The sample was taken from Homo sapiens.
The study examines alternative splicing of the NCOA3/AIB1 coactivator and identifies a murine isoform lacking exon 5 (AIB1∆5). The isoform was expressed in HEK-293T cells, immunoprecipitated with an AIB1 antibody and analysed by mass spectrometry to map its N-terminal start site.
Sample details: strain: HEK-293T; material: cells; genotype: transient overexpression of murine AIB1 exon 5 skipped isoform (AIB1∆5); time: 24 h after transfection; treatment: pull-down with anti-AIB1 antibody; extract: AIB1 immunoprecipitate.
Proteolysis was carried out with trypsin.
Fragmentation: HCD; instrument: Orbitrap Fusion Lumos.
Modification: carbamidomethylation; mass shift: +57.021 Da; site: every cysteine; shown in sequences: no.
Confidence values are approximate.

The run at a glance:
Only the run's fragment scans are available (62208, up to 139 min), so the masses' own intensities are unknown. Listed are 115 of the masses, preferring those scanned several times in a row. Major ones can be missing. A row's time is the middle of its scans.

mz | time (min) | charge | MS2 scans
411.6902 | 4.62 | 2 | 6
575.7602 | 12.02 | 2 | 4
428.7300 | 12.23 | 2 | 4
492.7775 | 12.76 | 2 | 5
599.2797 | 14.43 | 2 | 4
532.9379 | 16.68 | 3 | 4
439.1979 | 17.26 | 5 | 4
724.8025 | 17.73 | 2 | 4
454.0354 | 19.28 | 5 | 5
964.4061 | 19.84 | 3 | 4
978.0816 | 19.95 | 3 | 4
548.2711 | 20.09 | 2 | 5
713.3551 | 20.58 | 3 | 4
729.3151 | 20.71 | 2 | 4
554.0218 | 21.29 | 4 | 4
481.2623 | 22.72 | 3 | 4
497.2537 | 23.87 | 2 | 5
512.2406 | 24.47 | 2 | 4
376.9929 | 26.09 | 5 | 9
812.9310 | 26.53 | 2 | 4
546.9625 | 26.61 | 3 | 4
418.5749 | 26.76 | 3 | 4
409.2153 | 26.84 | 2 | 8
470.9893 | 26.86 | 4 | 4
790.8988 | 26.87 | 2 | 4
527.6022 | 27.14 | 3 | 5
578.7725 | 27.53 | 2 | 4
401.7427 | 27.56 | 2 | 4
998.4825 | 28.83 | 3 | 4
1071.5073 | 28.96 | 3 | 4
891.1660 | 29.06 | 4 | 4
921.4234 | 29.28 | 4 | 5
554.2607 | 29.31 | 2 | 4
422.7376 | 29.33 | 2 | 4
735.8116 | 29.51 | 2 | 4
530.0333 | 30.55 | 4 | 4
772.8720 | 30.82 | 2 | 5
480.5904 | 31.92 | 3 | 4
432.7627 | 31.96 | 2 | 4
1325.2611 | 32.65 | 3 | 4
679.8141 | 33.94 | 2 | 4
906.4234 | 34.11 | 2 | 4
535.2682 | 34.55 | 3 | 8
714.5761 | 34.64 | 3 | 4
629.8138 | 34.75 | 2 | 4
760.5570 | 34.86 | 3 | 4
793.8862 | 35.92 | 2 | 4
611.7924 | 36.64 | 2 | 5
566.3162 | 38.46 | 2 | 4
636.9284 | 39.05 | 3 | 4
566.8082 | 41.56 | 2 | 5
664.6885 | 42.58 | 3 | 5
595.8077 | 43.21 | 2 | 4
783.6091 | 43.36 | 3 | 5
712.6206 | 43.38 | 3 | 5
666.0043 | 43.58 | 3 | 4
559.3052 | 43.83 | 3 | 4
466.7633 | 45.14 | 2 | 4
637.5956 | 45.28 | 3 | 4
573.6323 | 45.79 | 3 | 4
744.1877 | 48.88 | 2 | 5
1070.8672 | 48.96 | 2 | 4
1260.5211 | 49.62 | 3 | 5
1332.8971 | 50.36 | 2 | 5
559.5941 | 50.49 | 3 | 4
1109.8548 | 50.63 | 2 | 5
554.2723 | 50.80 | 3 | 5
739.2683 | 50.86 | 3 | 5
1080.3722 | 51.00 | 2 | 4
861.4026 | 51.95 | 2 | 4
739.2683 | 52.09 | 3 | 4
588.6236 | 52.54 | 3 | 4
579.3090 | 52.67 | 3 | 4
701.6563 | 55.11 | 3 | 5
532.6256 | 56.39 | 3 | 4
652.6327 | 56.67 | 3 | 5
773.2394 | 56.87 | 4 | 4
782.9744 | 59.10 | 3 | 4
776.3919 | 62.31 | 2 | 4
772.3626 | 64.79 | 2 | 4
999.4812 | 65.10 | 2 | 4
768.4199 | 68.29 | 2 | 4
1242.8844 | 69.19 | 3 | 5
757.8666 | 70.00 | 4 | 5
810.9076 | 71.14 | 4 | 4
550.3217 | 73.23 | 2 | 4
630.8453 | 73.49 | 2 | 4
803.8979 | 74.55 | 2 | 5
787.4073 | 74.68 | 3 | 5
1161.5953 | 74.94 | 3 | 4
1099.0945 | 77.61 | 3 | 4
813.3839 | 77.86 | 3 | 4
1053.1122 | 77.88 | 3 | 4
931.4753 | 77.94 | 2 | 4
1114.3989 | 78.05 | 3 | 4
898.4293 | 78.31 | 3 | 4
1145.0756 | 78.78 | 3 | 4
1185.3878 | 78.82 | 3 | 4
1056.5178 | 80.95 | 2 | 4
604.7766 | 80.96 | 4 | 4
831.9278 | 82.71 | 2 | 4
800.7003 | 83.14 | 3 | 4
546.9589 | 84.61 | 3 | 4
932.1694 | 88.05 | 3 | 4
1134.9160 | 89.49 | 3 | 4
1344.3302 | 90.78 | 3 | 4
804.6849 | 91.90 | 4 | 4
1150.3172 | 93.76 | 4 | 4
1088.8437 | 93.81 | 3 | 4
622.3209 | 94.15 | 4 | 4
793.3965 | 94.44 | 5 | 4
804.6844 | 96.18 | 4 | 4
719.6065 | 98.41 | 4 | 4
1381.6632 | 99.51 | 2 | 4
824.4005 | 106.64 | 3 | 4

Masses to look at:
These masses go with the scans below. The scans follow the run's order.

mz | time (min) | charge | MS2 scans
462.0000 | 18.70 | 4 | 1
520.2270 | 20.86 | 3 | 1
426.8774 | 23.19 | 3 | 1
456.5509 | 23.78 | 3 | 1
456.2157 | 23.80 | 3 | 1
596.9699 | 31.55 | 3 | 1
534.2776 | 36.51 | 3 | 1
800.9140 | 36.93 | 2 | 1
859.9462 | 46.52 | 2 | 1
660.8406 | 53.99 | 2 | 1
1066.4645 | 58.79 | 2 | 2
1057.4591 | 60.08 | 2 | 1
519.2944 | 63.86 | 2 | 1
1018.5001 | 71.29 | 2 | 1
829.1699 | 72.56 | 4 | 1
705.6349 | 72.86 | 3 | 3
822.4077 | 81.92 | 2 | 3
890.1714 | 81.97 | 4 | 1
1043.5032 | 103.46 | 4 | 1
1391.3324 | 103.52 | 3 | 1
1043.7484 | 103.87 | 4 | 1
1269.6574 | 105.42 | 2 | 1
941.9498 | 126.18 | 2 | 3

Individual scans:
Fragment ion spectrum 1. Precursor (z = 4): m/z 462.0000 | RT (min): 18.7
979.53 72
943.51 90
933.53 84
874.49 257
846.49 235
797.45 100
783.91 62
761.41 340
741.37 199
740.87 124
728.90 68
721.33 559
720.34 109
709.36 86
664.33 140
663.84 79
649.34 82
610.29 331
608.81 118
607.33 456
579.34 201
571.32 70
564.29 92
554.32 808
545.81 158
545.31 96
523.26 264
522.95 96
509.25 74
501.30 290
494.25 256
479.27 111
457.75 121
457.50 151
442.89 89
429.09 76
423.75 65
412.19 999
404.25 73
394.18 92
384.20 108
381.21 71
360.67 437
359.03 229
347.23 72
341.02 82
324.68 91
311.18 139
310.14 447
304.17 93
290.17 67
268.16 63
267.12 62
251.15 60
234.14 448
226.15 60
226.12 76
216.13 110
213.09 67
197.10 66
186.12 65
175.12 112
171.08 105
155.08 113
Ranking:
  QSGRPPDPGRPAQPGLSK, probability 90%
Explained peaks: 234.14 is y2, 347.23 is y3, 404.25 is y4, 501.30 is y5, 251.15 is y5++, 797.45 is y8, 554.32 is y11++, 608.81 is b12++, 216.13 is y2-H2O, 545.31 is y11-H2O++, 545.81 is y11-NH3++, 412.19 is b4-NH3, 509.25 is b5-NH3, 720.34 is b7-H2O, 721.33 is b7-NH3, 360.67 is b7-H2O++, 564.29 is b11-H2O++, 663.84 is b13-H2O++, 664.33 is b13-NH3++, 740.87 is b15-H2O++, 457.50 is p-H2O++++, 457.75 is p-NH3++++, 155.08 is int PG, 213.09 is int PD, 226.12 is int QP, 268.16 is int PGL, 310.14 is int PPD, 311.18 is int GRP, 479.27 is int PGRPA, 523.26 is int PDPGR, 607.33 is int PGRPAQ, 741.37 is b15-H2O++ isotope

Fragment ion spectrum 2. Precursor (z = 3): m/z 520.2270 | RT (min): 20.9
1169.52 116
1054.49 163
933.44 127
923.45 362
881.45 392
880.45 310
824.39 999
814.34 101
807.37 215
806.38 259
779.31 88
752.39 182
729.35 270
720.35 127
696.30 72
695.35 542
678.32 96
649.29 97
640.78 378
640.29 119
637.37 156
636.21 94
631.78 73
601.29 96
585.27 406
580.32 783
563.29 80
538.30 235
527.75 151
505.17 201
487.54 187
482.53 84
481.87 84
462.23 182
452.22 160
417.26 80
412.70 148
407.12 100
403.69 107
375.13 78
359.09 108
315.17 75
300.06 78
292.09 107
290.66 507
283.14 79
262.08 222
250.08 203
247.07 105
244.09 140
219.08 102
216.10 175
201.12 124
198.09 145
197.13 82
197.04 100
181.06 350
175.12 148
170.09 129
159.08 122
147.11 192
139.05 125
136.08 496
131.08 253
Ranking:
  NM[Oxidation]QDMVEDYRNK, probability 99%
Explained peaks: 147.11 is y1, 131.08 is y2++, 417.26 is y3, 580.32 is y4, 290.66 is y4++, 695.35 is y5, 824.39 is y6, 412.70 is y6++, 923.45 is y7, 462.23 is y7++, 1054.49 is y8, 527.75 is y8++, 1169.52 is y9, 585.27 is y9++, 649.29 is y10++, 262.08 is b2, 505.17 is b4, 636.21 is b5, 563.29 is y4-NH3, 678.32 is y5-NH3, 806.38 is y6-H2O, 403.69 is y6-H2O++, 640.29 is y10-H2O++, 640.78 is y10-NH3++, 198.09 is b2-CH4SO, 216.10 is int QD-CO, 219.08 is int DM-CO, 244.09 is int QD, 247.07 is int DM, 375.13 is int QDM, 136.08 is imm Y

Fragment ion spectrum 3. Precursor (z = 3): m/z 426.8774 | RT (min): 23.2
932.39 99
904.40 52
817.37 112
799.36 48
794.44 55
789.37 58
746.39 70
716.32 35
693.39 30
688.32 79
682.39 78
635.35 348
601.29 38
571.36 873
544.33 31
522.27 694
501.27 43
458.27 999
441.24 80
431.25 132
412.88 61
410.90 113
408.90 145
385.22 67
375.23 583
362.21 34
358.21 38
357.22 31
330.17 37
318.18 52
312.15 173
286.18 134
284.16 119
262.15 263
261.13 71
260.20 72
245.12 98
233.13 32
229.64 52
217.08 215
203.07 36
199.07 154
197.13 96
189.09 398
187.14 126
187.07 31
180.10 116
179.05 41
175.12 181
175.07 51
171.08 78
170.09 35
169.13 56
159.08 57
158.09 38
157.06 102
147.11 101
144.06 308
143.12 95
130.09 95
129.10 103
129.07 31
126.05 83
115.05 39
Ranking:
  SDQ[Deamidated]SRLDSELK, probability 40%
Explained peaks: 147.11 is y1, 260.20 is y2, 203.07 is b2, 688.32 is b6, 129.10 is y1-H2O, 130.09 is y1-NH3, 175.07 is a2

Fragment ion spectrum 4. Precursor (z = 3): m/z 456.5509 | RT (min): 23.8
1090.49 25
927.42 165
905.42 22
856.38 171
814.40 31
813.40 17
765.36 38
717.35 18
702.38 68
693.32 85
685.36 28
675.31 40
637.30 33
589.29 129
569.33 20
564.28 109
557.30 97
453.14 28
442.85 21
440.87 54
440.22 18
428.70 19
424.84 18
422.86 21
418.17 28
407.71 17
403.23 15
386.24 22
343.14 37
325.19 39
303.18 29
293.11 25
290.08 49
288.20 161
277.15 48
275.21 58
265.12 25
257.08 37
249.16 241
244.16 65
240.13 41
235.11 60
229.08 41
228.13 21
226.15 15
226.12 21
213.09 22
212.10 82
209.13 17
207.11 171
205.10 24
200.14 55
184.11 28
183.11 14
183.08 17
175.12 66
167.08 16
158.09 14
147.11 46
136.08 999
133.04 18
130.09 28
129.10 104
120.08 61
Ranking:
  YLYAYECEKK isolated at M+1, probability 99%
Explained peaks: 147.11 is y1, 275.21 is y2, 564.28 is y4, 693.32 is y5, 856.38 is y6, 428.70 is y6++, 927.42 is y7, 1090.49 is y8, 277.15 is b2, 440.22 is b3, 129.10 is y1-H2O, 130.09 is y1-NH3, 386.24 is y3-H2O, 675.31 is y5-H2O, 249.16 is a2, 207.11 is int YA-CO, 235.11 is int YA, 265.12 is int YE-CO, 290.08 is int EC, 293.11 is int YE, 418.17 is int CEK, 453.14 is int YEC, 133.04 is imm C(cam), 136.08 is imm Y

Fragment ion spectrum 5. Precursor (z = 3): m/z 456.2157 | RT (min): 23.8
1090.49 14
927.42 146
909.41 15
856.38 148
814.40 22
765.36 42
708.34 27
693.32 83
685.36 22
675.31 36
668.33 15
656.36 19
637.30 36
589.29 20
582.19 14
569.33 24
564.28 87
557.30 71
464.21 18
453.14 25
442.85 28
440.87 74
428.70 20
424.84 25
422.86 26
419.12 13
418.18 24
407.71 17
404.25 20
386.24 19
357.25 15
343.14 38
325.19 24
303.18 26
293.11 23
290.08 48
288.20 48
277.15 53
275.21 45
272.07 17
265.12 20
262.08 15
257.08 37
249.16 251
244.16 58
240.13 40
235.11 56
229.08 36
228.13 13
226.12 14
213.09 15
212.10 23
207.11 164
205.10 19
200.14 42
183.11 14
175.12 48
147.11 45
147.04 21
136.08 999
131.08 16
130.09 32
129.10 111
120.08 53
Ranking:
  YLYAYECEKK, probability 99%
Explained peaks: 147.11 is y1, 275.21 is y2, 404.25 is y3, 564.28 is y4, 693.32 is y5, 856.38 is y6, 428.70 is y6++, 927.42 is y7, 464.21 is y7++, 1090.49 is y8, 277.15 is b2, 129.10 is y1-H2O, 130.09 is y1-NH3, 386.24 is y3-H2O, 675.31 is y5-H2O, 909.41 is y7-H2O, 249.16 is a2, 207.11 is int YA-CO, 235.11 is int YA, 262.08 is int EC-CO, 265.12 is int YE-CO, 272.07 is int EC-H2O, 290.08 is int EC, 293.11 is int YE, 418.18 is int CEK, 419.12 is int ECE, 453.14 is int YEC, 582.19 is int YECE, 136.08 is imm Y

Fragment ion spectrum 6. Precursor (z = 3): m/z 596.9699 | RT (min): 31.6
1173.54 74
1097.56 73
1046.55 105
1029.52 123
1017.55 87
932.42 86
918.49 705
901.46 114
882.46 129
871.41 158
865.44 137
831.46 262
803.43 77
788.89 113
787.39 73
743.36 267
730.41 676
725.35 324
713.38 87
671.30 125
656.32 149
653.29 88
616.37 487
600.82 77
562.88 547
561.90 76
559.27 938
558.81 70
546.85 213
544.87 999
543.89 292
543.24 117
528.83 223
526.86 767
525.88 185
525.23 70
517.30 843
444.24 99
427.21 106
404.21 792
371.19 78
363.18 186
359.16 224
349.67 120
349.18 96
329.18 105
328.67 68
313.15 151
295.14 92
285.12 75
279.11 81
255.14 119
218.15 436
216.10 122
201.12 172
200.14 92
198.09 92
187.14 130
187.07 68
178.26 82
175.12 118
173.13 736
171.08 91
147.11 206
Ranking:
  EQDSLGLQSHEYRVK, probability 85%
Explained peaks: 147.11 is y1, 831.46 is y6, 918.49 is y7, 1046.55 is y8, 743.36 is b7, 871.41 is b8, 901.46 is y7-NH3, 1029.52 is y8-NH3, 725.35 is b7-H2O

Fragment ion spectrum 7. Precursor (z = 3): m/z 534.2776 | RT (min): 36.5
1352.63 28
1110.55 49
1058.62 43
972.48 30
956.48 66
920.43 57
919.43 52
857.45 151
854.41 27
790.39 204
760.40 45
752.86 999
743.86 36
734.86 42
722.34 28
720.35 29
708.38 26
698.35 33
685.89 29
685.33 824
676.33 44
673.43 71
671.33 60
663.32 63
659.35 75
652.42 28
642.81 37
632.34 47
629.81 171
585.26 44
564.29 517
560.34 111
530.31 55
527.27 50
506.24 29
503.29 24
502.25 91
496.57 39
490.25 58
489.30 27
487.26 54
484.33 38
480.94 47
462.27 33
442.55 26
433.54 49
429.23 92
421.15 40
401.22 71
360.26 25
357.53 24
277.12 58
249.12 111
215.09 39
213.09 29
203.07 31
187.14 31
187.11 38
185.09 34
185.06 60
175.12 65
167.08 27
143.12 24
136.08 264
Ranking:
  DDPSQSANLLAEAKK[Methyl], probability 20%
  DDPSQSANLLAEAK[Methyl]K, probability 15%
The peaks do not settle the modification site.
Explained peaks (best match): 360.26 is y3, 489.30 is y4, 560.34 is y5, 673.43 is y6, 1058.62 is y10, 685.89 is y13++, 143.12 is y1-H2O, 203.07 is a2

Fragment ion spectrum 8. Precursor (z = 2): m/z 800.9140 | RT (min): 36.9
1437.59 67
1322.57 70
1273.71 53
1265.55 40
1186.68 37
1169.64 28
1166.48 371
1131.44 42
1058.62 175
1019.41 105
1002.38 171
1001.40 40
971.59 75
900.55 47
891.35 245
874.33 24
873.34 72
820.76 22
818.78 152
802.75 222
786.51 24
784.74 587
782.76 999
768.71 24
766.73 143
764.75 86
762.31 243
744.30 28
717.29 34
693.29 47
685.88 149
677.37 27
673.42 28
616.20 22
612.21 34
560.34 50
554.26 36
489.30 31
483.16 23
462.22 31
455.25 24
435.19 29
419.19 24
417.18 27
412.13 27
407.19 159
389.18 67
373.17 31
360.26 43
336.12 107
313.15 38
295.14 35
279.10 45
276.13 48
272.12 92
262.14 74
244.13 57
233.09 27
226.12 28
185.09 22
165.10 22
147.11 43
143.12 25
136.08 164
Ranking:
  DDPSQSANLLAEAK[Methyl]K, probability 35%
Explained peaks: 147.11 is y1, 360.26 is y3, 489.30 is y4, 560.34 is y5, 673.42 is y6, 786.51 is y7, 900.55 is y8, 971.59 is y9, 1058.62 is y10, 1186.68 is y11, 1273.71 is y12, 685.88 is y13++, 1169.64 is y11-NH3, 677.37 is y13-NH3++

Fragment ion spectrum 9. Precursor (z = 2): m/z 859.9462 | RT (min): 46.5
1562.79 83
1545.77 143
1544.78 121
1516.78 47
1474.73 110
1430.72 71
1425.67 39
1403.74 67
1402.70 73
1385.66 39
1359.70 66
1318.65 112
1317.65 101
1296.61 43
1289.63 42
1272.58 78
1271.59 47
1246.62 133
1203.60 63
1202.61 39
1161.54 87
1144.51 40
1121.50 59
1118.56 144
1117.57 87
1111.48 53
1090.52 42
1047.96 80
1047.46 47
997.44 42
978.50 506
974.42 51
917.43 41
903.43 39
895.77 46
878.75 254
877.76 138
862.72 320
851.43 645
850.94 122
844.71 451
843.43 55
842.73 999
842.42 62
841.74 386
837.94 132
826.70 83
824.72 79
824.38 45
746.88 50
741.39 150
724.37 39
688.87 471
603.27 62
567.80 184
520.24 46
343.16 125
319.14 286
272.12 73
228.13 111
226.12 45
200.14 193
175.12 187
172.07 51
Ranking:
  NLDIERPTYTNLNR, probability 99%
Explained peaks: 175.12 is y1, 978.50 is y8, 567.80 is y9++, 688.87 is y11++, 228.13 is b2, 343.16 is b3, 741.39 is b6, 1203.60 is b10, 1317.65 is b11, 1430.72 is b12, 1544.78 is b13, 1117.57 is y9-NH3, 1246.62 is y10-NH3, 1359.70 is y11-NH3, 1474.73 is y12-NH3, 724.37 is b6-NH3, 200.14 is a2, 1516.78 is a13, 850.94 is p-H2O++, 851.43 is p-NH3++, 1318.65 is b11 isotope, 1545.77 is b13 isotope

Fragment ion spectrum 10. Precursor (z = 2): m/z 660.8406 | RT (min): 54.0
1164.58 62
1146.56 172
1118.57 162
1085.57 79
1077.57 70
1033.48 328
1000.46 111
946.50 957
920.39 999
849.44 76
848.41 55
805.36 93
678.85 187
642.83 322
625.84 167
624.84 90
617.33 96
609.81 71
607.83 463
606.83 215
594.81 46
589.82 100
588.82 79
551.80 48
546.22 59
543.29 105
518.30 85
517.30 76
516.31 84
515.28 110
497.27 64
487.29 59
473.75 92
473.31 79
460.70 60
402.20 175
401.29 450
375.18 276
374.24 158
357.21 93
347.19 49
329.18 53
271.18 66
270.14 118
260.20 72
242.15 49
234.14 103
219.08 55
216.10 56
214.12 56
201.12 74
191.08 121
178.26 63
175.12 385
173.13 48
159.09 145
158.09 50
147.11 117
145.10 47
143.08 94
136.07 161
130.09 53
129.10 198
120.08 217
Ranking:
  SMRPGFEDIIR, probability 99%
Explained peaks: 175.12 is y1, 401.29 is y3, 516.31 is y4, 849.44 is y7, 946.50 is y8, 473.75 is y8++, 551.80 is y9++, 219.08 is b2, 375.18 is b3, 805.36 is b7, 920.39 is b8, 460.70 is b8++, 1033.48 is b9, 1146.56 is b10, 158.09 is y1-NH3, 271.18 is y2-NH3, 1085.57 is y9-NH3, 543.29 is y9-NH3++, 191.08 is a2, 347.19 is a3, 1118.57 is a10, 546.22 is int PGFED, 120.08 is imm F

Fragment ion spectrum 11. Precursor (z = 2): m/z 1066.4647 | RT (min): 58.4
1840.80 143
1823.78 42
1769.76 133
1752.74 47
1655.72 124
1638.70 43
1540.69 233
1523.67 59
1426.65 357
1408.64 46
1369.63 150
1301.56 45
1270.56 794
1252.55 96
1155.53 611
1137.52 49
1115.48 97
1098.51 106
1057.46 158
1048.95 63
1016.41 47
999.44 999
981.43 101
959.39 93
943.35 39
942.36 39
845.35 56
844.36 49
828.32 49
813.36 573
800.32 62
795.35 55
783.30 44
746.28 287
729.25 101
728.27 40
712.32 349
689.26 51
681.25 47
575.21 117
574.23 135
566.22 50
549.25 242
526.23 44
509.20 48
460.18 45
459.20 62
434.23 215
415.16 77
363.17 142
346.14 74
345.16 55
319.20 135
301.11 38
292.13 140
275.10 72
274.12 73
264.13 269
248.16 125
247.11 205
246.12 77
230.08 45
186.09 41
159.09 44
Ranking:
  QYANDNGVDGVWTYDDATK, probability 99%
Explained peaks: 248.16 is y2, 319.20 is y3, 434.23 is y4, 549.25 is y5, 712.32 is y6, 813.36 is y7, 999.44 is y8, 1098.51 is y9, 1155.53 is y10, 1270.56 is y11, 1369.63 is y12, 1426.65 is y13, 1540.69 is y14, 1655.72 is y15, 1769.76 is y16, 1840.80 is y17, 292.13 is b2, 363.17 is b3, 795.35 is y7-H2O, 981.43 is y8-H2O, 1137.52 is y10-H2O, 1252.55 is y11-H2O, 1408.64 is y13-H2O, 1523.67 is y14-NH3, 1638.70 is y15-NH3, 1752.74 is y16-NH3, 1823.78 is y17-NH3, 274.12 is b2-H2O, 275.10 is b2-NH3, 345.16 is b3-H2O, 346.14 is b3-NH3, 459.20 is b4-H2O, 460.18 is b4-NH3, 574.23 is b5-H2O, 575.21 is b5-NH3, 689.26 is b6-NH3, 746.28 is b7-NH3, 844.36 is b8-H2O, 845.35 is b8-NH3, 959.39 is b9-H2O, 1016.41 is b10-H2O, 1115.48 is b11-H2O, 1301.56 is b12-H2O, 264.13 is a2, 1057.46 is p-H2O++, 186.09 is int AN, 230.08 is int ND, 301.11 is int AND, 415.16 is int ANDN, 159.09 is imm W

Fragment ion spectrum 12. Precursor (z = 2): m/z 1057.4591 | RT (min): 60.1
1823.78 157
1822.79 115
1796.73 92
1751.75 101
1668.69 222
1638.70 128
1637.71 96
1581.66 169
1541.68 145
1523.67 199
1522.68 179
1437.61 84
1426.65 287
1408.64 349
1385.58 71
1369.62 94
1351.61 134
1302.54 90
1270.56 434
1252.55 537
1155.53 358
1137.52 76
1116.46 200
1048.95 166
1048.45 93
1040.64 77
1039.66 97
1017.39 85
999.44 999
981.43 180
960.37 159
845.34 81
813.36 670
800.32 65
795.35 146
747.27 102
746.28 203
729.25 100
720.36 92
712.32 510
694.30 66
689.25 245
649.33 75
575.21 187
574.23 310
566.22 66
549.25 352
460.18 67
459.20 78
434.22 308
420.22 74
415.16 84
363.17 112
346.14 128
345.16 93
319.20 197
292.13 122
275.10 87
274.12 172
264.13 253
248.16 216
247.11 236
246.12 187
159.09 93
Ranking: unidentified

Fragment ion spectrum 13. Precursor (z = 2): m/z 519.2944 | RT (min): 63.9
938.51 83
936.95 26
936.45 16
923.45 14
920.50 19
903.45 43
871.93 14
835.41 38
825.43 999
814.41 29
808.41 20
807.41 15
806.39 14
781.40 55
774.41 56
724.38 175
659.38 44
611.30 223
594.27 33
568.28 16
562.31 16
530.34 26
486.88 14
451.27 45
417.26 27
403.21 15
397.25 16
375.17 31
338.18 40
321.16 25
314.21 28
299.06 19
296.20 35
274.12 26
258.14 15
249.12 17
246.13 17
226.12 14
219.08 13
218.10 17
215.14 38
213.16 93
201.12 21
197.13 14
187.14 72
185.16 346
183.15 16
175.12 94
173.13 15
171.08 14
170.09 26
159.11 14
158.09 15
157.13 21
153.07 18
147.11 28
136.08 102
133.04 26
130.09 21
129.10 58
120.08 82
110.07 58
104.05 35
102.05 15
Ranking:
  VITLCLYR, probability 99%
Explained peaks: 175.12 is y1, 338.18 is y2, 451.27 is y3, 611.30 is y4, 724.38 is y5, 825.43 is y6, 938.51 is y7, 213.16 is b2, 314.21 is b3, 158.09 is y1-NH3, 321.16 is y2-NH3, 594.27 is y4-NH3, 807.41 is y6-H2O, 808.41 is y6-NH3, 920.50 is y7-H2O, 296.20 is b3-H2O, 185.16 is a2, 187.14 is int IT-CO, 197.13 is int IT-H2O, 215.14 is int IT, 246.13 is int LC-CO, 274.12 is int LC, 375.17 is int TLC, 133.04 is imm C(cam), 136.08 is imm Y

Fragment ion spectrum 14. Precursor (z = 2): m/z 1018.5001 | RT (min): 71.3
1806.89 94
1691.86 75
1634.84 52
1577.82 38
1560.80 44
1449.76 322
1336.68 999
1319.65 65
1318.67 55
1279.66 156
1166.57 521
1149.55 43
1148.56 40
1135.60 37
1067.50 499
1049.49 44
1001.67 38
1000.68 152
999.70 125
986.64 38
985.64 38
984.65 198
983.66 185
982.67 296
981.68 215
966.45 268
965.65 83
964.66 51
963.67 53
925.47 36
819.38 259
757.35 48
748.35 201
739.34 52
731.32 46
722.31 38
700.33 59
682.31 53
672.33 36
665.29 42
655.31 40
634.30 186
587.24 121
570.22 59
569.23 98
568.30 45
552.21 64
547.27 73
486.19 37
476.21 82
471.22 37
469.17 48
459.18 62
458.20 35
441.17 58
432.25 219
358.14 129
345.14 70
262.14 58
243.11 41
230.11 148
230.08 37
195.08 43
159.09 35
Ranking:
  GGAQSGEFEKRDTIPTEGR isolated at M+1, probability 70%
Explained peaks: 1577.82 is y13, 1634.84 is y14, 925.47 is y16++, 458.20 is b6, 587.24 is b7, 682.31 is b13++, 1560.80 is y13-NH3, 441.17 is b6-NH3, 569.23 is b7-H2O, 570.22 is b7-NH3

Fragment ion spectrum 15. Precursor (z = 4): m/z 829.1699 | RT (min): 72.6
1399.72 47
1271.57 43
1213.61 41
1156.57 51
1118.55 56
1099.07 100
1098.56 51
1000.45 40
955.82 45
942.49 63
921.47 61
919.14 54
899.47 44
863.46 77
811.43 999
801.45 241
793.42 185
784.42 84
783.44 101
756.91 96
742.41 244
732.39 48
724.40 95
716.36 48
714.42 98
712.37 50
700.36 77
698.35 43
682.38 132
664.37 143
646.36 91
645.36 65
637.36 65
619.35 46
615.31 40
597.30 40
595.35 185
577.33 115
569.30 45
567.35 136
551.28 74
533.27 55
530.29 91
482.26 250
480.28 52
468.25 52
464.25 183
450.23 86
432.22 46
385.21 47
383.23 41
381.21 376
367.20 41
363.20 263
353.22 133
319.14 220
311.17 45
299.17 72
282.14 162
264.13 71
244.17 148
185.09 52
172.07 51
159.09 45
Ranking:
  NGFIQSLKDDPSQSANVLGEAQK[Methyl]LNDSQAPK, probability 20%
  NGFIQSLKDDPSQSANVLGE[Methyl]AQKLNDSQAPK, probability 10%
  NGFIQSLKDDPSQSANVLGEAQKLND[Methyl]SQAPK, probability 10%
The peaks do not settle the modification site.
Explained peaks (best match): 244.17 is y2, 530.29 is y5, 1399.72 is y13, 700.36 is y13++, 756.91 is y14++, 863.46 is y16++, 942.49 is y18++, 1098.56 is y21++, 172.07 is b2, 319.14 is b3, 432.22 is b4, 1118.55 is b10, 1099.07 is y21++ isotope

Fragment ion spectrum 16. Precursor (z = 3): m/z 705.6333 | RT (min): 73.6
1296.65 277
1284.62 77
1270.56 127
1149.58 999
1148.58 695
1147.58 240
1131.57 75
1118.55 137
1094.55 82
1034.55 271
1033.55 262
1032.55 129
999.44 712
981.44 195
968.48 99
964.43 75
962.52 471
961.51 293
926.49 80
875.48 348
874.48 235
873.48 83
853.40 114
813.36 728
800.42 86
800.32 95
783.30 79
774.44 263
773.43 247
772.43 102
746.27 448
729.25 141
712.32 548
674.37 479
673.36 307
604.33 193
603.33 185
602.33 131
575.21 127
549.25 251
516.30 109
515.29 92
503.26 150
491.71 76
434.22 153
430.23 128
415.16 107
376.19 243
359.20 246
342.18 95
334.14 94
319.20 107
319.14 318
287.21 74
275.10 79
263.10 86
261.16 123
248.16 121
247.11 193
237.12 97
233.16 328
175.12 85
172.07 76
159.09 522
Compared with scan 11, this peptide measures about 17.04 Da lighter. The peaks in common include scan 11's y2, y3, y4, y5, y6, y7, y8 and y11.
Ranking:
  [Gln->pyro-Glu]-QYANDNGVDGVWTYDDATK, probability 99%
Explained peaks: 248.16 is y2, 319.20 is y3, 434.22 is y4, 549.25 is y5, 712.32 is y6, 813.36 is y7, 999.44 is y8, 1270.56 is y11, 275.10 is b2, 575.21 is b5, 746.27 is b7, 981.44 is y8-H2O, 491.71 is y8-NH3++, 729.25 is b7-NH3, 247.11 is a2, 415.16 is int ANDN, 159.09 is imm W

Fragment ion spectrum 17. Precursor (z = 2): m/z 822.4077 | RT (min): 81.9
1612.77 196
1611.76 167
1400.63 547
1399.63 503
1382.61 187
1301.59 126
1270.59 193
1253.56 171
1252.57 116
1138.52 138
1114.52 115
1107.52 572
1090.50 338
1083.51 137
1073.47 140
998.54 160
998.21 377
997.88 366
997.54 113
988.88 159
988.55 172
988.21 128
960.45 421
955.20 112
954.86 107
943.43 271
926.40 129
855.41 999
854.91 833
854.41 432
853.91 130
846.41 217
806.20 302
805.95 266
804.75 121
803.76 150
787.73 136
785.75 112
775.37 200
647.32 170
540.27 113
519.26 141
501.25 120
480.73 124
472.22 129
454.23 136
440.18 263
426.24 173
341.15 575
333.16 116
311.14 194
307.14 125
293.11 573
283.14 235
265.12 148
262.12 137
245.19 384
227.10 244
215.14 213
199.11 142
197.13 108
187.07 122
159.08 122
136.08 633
Ranking:
  FNKEQQNAFYEIL, probability 98%
Explained peaks: 245.19 is y2, 262.12 is b2, 519.26 is b4, 647.32 is b5, 775.37 is b6, 960.45 is b8, 480.73 is b8++, 1107.52 is b9, 1270.59 is b10, 1399.63 is b11, 501.25 is b4-H2O, 943.43 is b8-NH3, 472.22 is b8-NH3++, 1090.50 is b9-NH3, 1252.57 is b10-H2O, 1253.56 is b10-NH3, 1382.61 is b11-NH3, 333.16 is int NAF, 440.18 is int FYE, 136.08 is imm Y, 1400.63 is b11 isotope

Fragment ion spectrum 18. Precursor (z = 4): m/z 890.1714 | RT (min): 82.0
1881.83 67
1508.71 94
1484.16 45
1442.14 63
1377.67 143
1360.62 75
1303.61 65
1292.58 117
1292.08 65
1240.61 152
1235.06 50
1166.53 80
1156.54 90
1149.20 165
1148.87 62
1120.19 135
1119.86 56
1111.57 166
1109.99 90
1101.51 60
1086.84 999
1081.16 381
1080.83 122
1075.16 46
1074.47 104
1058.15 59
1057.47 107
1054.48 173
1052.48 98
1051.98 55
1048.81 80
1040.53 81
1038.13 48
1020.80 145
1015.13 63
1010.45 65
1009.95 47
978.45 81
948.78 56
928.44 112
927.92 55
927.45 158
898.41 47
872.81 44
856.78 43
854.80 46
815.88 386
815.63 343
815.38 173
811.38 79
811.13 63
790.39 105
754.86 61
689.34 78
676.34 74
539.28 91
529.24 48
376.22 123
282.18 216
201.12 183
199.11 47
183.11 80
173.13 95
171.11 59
Ranking:
  LSVPTSEWQRGDVFTCSVMHEALHNHYTQK, probability 99%
Explained peaks: 376.22 is y3, 539.28 is y4, 676.34 is y5, 790.39 is y6, 927.45 is y7, 1040.53 is y8, 1111.57 is y9, 1240.61 is y10, 1377.67 is y11, 689.34 is y11++, 1508.71 is y12, 754.86 is y12++, 927.92 is y15++, 978.45 is y16++, 1051.98 is y17++, 1101.51 is y18++, 948.78 is y23+++, 1020.80 is y25+++, 1054.48 is y26+++, 1086.84 is y27+++, 815.38 is y27++++, 1119.86 is y28+++, 1148.87 is y29+++, 201.12 is b2, 183.11 is b2-H2O, 282.18 is b3-H2O, 173.13 is a2, 171.11 is int PT-CO, 199.11 is int PT, 815.63 is y27++++ isotope, 815.88 is y27++++ 2nd isotope, 1052.48 is y17++ isotope, 1120.19 is y28+++ isotope, 1149.20 is y29+++ isotope

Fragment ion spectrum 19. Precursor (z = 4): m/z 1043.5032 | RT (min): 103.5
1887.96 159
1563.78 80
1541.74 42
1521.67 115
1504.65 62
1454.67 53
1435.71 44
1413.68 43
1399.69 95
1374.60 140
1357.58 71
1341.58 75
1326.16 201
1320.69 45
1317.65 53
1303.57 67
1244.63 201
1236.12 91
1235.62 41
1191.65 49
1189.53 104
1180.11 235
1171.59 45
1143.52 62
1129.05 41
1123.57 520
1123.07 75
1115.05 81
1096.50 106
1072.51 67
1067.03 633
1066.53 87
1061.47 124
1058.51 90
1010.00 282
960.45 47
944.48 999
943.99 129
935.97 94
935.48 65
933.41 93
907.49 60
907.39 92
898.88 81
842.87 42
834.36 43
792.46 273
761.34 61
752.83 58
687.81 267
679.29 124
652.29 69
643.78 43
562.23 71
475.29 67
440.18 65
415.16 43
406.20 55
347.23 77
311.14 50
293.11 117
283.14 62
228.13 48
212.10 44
Ranking:
  ADNNFNKEQQNAFYEILNMPNLNEEQRNGFIQSLK, probability 90%
Explained peaks: 347.23 is y3, 475.29 is y4, 792.46 is y7, 943.99 is y16++, 1066.53 is y18++, 1123.07 is y19++, 415.16 is b4, 562.23 is b5, 933.41 is b8, 1061.47 is b9, 1189.53 is b10, 1303.57 is b11, 652.29 is b11++, 1374.60 is b12, 687.81 is b12++, 1521.67 is b13, 761.34 is b13++, 842.87 is b14++, 907.39 is b15++, 935.48 is y16-NH3++, 1235.62 is y21-NH3++, 643.78 is b11-NH3++, 1357.58 is b12-NH3, 679.29 is b12-NH3++, 1504.65 is b13-NH3, 752.83 is b13-NH3++, 834.36 is b14-NH3++, 898.88 is b15-NH3++, 406.20 is int YEI, 440.18 is int FYE, 935.97 is y16-NH3++ isotope, 1236.12 is y21-NH3++ isotope

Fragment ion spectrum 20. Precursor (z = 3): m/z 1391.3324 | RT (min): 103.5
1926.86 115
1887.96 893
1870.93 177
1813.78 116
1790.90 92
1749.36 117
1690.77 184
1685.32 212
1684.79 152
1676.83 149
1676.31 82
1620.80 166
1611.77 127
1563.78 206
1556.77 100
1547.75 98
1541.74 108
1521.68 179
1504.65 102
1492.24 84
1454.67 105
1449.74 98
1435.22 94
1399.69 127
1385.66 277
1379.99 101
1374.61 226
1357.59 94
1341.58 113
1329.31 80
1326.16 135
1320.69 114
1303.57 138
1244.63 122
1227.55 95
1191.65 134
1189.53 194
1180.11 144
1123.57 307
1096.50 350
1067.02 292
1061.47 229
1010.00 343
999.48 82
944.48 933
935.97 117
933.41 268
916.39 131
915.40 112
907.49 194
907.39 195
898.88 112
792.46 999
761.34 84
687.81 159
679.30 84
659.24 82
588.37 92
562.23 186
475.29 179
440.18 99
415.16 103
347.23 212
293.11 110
Against scan 19, the neutral mass is about 0.99 Da heavier. Recurring here: that scan's b12, b12++, b13, b13++, b15++, y3, y4 and y7. Moved by the same mass, divided by the ion's charge: that scan's y16++ to 944.48, y18++ to 1067.02, y19++ to 1123.57.
Ranking:
  ADNNFNKEQQNAFYEILNMPNLNEEQRN[Deamidated]GFIQSLK, probability 98%
Explained peaks: 347.23 is y3, 475.29 is y4, 588.37 is y5, 792.46 is y7, 907.49 is y8, 1191.65 is y10, 1320.69 is y11, 1449.74 is y12, 1563.78 is y13, 1790.90 is y15, 1887.96 is y16, 944.48 is y16++, 1010.00 is y17++, 1067.02 is y18++, 1123.57 is y19++, 1180.11 is y20++, 1244.63 is y21++, 1326.16 is y22++, 1399.69 is y23++, 1435.22 is y24++, 1492.24 is y25++, 1329.31 is y33+++, 415.16 is b4, 562.23 is b5, 933.41 is b8, 1061.47 is b9, 1189.53 is b10, 1303.57 is b11, 1374.61 is b12, 687.81 is b12++, 1521.68 is b13, 761.34 is b13++, 1813.78 is b15, 907.39 is b15++, 1926.86 is b16, 1690.77 is b28++, 1870.93 is y16-NH3, 935.97 is y16-NH3++, 1547.75 is y26-NH3++, 1611.77 is y27-NH3++, 1676.31 is y28-NH3++, 659.24 is b6-NH3, 915.40 is b8-H2O, 916.39 is b8-NH3, 1357.59 is b12-NH3, 679.30 is b12-NH3++, 1504.65 is b13-NH3, 898.88 is b15-NH3++, 1385.66 is p-NH3+++, 293.11 is int YE, 440.18 is int FYE

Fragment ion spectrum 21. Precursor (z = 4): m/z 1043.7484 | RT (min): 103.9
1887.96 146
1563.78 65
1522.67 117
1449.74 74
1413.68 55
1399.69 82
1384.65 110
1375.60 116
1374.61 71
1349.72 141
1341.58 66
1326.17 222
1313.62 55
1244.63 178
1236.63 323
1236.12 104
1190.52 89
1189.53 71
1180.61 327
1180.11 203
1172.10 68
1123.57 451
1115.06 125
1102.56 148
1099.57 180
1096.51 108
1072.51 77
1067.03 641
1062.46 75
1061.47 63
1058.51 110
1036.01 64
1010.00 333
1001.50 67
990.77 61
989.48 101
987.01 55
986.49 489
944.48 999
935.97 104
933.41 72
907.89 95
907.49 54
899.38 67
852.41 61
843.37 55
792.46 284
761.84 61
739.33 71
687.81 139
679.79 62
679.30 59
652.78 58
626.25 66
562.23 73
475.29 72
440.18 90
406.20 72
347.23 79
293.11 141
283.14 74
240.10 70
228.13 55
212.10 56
Same neutral mass as scan 20, in a different charge state and at about the same time. The peaks in common include scan 20's y16++, y17++, y18++, y19++, y20++, y21++, y22++ and y23++.
Ranking:
  ADNNFNKEQQNAFYEILNMPNLNEEQRN[Deamidated]GFIQSLK, probability 98%
Explained peaks: 347.23 is y3, 475.29 is y4, 792.46 is y7, 907.49 is y8, 1449.74 is y12, 1563.78 is y13, 1887.96 is y16, 944.48 is y16++, 1010.00 is y17++, 1067.03 is y18++, 1123.57 is y19++, 1180.11 is y20++, 1244.63 is y21++, 1326.17 is y22++, 1399.69 is y23++, 562.23 is b5, 933.41 is b8, 1061.47 is b9, 1189.53 is b10, 1374.61 is b12, 687.81 is b12++, 935.97 is y16-NH3++, 1001.50 is y17-NH3++, 1058.51 is y18-NH3++, 1115.06 is y19-NH3++, 1236.12 is y21-NH3++, 679.30 is b12-NH3++, 212.10 is int PN, 228.13 is int LN, 293.11 is int YE, 406.20 is int YEI, 440.18 is int FYE, 1180.61 is y20++ isotope, 1375.60 is b12 isotope

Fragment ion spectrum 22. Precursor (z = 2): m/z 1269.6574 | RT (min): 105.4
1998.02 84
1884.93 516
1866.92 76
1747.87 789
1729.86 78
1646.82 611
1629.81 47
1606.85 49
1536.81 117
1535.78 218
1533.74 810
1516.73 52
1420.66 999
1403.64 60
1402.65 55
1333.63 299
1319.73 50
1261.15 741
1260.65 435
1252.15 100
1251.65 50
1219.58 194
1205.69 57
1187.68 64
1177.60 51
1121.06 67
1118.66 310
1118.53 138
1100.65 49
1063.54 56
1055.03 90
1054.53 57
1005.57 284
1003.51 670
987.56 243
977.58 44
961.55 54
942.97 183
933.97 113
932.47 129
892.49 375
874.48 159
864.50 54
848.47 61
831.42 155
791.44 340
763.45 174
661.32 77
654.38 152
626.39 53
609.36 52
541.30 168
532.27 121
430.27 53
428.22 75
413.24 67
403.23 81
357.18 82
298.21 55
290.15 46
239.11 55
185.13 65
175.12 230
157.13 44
Ranking:
  ALLDQLHTLLSNTDATGLEEIDR, probability 99%
Explained peaks: 175.12 is y1, 290.15 is y2, 403.23 is y3, 532.27 is y4, 661.32 is y5, 831.42 is y7, 932.47 is y8, 1003.51 is y9, 1118.53 is y10, 1219.58 is y11, 1333.63 is y12, 1420.66 is y13, 1533.74 is y14, 1646.82 is y15, 1747.87 is y16, 1884.93 is y17, 942.97 is y17++, 1998.02 is y18, 1063.54 is y19++, 1121.06 is y20++, 1177.60 is y21++, 185.13 is b2, 298.21 is b3, 413.24 is b4, 541.30 is b5, 654.38 is b6, 791.44 is b7, 892.49 is b8, 1005.57 is b9, 1118.66 is b10, 1205.69 is b11, 1319.73 is b12, 1606.85 is b15, 1402.65 is y13-H2O, 1403.64 is y13-NH3, 1516.73 is y14-NH3, 1629.81 is y15-NH3, 1729.86 is y16-H2O, 1866.92 is y17-H2O, 933.97 is y17-H2O++, 1054.53 is y19-H2O++, 1055.03 is y19-NH3++, 874.48 is b8-H2O, 987.56 is b9-H2O, 1100.65 is b10-H2O, 1187.68 is b11-H2O, 157.13 is a2, 626.39 is a6, 763.45 is a7, 864.50 is a8, 977.58 is a9, 1260.65 is p-H2O++, 1261.15 is p-NH3++, 239.11 is int HT, 357.18 is int LDQ

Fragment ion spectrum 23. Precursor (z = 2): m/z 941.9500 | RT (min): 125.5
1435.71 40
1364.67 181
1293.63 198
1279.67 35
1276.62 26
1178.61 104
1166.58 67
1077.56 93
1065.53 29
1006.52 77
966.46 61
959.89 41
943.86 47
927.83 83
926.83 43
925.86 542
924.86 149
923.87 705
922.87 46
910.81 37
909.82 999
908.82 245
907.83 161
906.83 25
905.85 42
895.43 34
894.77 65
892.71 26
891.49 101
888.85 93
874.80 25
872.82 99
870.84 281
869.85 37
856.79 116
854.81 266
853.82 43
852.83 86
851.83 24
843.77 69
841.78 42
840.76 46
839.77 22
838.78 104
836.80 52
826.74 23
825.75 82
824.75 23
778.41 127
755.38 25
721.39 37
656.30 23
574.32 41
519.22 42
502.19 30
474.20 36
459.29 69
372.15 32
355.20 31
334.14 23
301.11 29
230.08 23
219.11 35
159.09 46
Ranking:
  TSRPSHYHVLWDDNR, probability 40%
Explained peaks: 519.22 is y4, 966.46 is b8, 1065.53 is b9, 1178.61 is b10, 502.19 is y4-NH3, 159.09 is imm W

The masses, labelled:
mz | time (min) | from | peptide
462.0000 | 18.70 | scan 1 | QSGRPPDPGRPAQPGLSK
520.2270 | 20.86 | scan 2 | NM[Oxidation]QDMVEDYRNK
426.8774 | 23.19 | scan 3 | SDQ[Deamidated]SRLDSELK (only a guess)
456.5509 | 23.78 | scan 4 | YLYAYECEKK isolated at M+1
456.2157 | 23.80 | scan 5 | YLYAYECEKK
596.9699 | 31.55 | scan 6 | EQDSLGLQSHEYRVK
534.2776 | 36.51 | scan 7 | DDPSQSANLLAEAKK[Methyl] (only a guess)
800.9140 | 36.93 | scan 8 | DDPSQSANLLAEAK[Methyl]K (only a guess)
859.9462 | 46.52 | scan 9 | NLDIERPTYTNLNR
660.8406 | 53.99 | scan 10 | SMRPGFEDIIR
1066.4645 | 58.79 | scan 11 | QYANDNGVDGVWTYDDATK
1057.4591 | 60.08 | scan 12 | unknown
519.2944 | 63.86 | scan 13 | VITLCLYR
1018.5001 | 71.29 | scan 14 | GGAQSGEFEKRDTIPTEGR isolated at M+1 (uncertain)
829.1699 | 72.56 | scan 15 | NGFIQSLKDDPSQSANVLGEAQK[Methyl]LNDSQAPK (only a guess)
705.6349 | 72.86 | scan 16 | [Gln->pyro-Glu]-QYANDNGVDGVWTYDDATK
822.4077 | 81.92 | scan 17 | FNKEQQNAFYEIL
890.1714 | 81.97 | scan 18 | LSVPTSEWQRGDVFTCSVMHEALHNHYTQK
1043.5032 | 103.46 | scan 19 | ADNNFNKEQQNAFYEILNMPNLNEEQRNGFIQSLK
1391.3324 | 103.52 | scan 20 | ADNNFNKEQQNAFYEILNMPNLNEEQRN[Deamidated]GFIQSLK
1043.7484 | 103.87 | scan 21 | ADNNFNKEQQNAFYEILNMPNLNEEQRN[Deamidated]GFIQSLK
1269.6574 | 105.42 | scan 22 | ALLDQLHTLLSNTDATGLEEIDR
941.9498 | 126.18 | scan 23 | TSRPSHYHVLWDDNR (only a guess)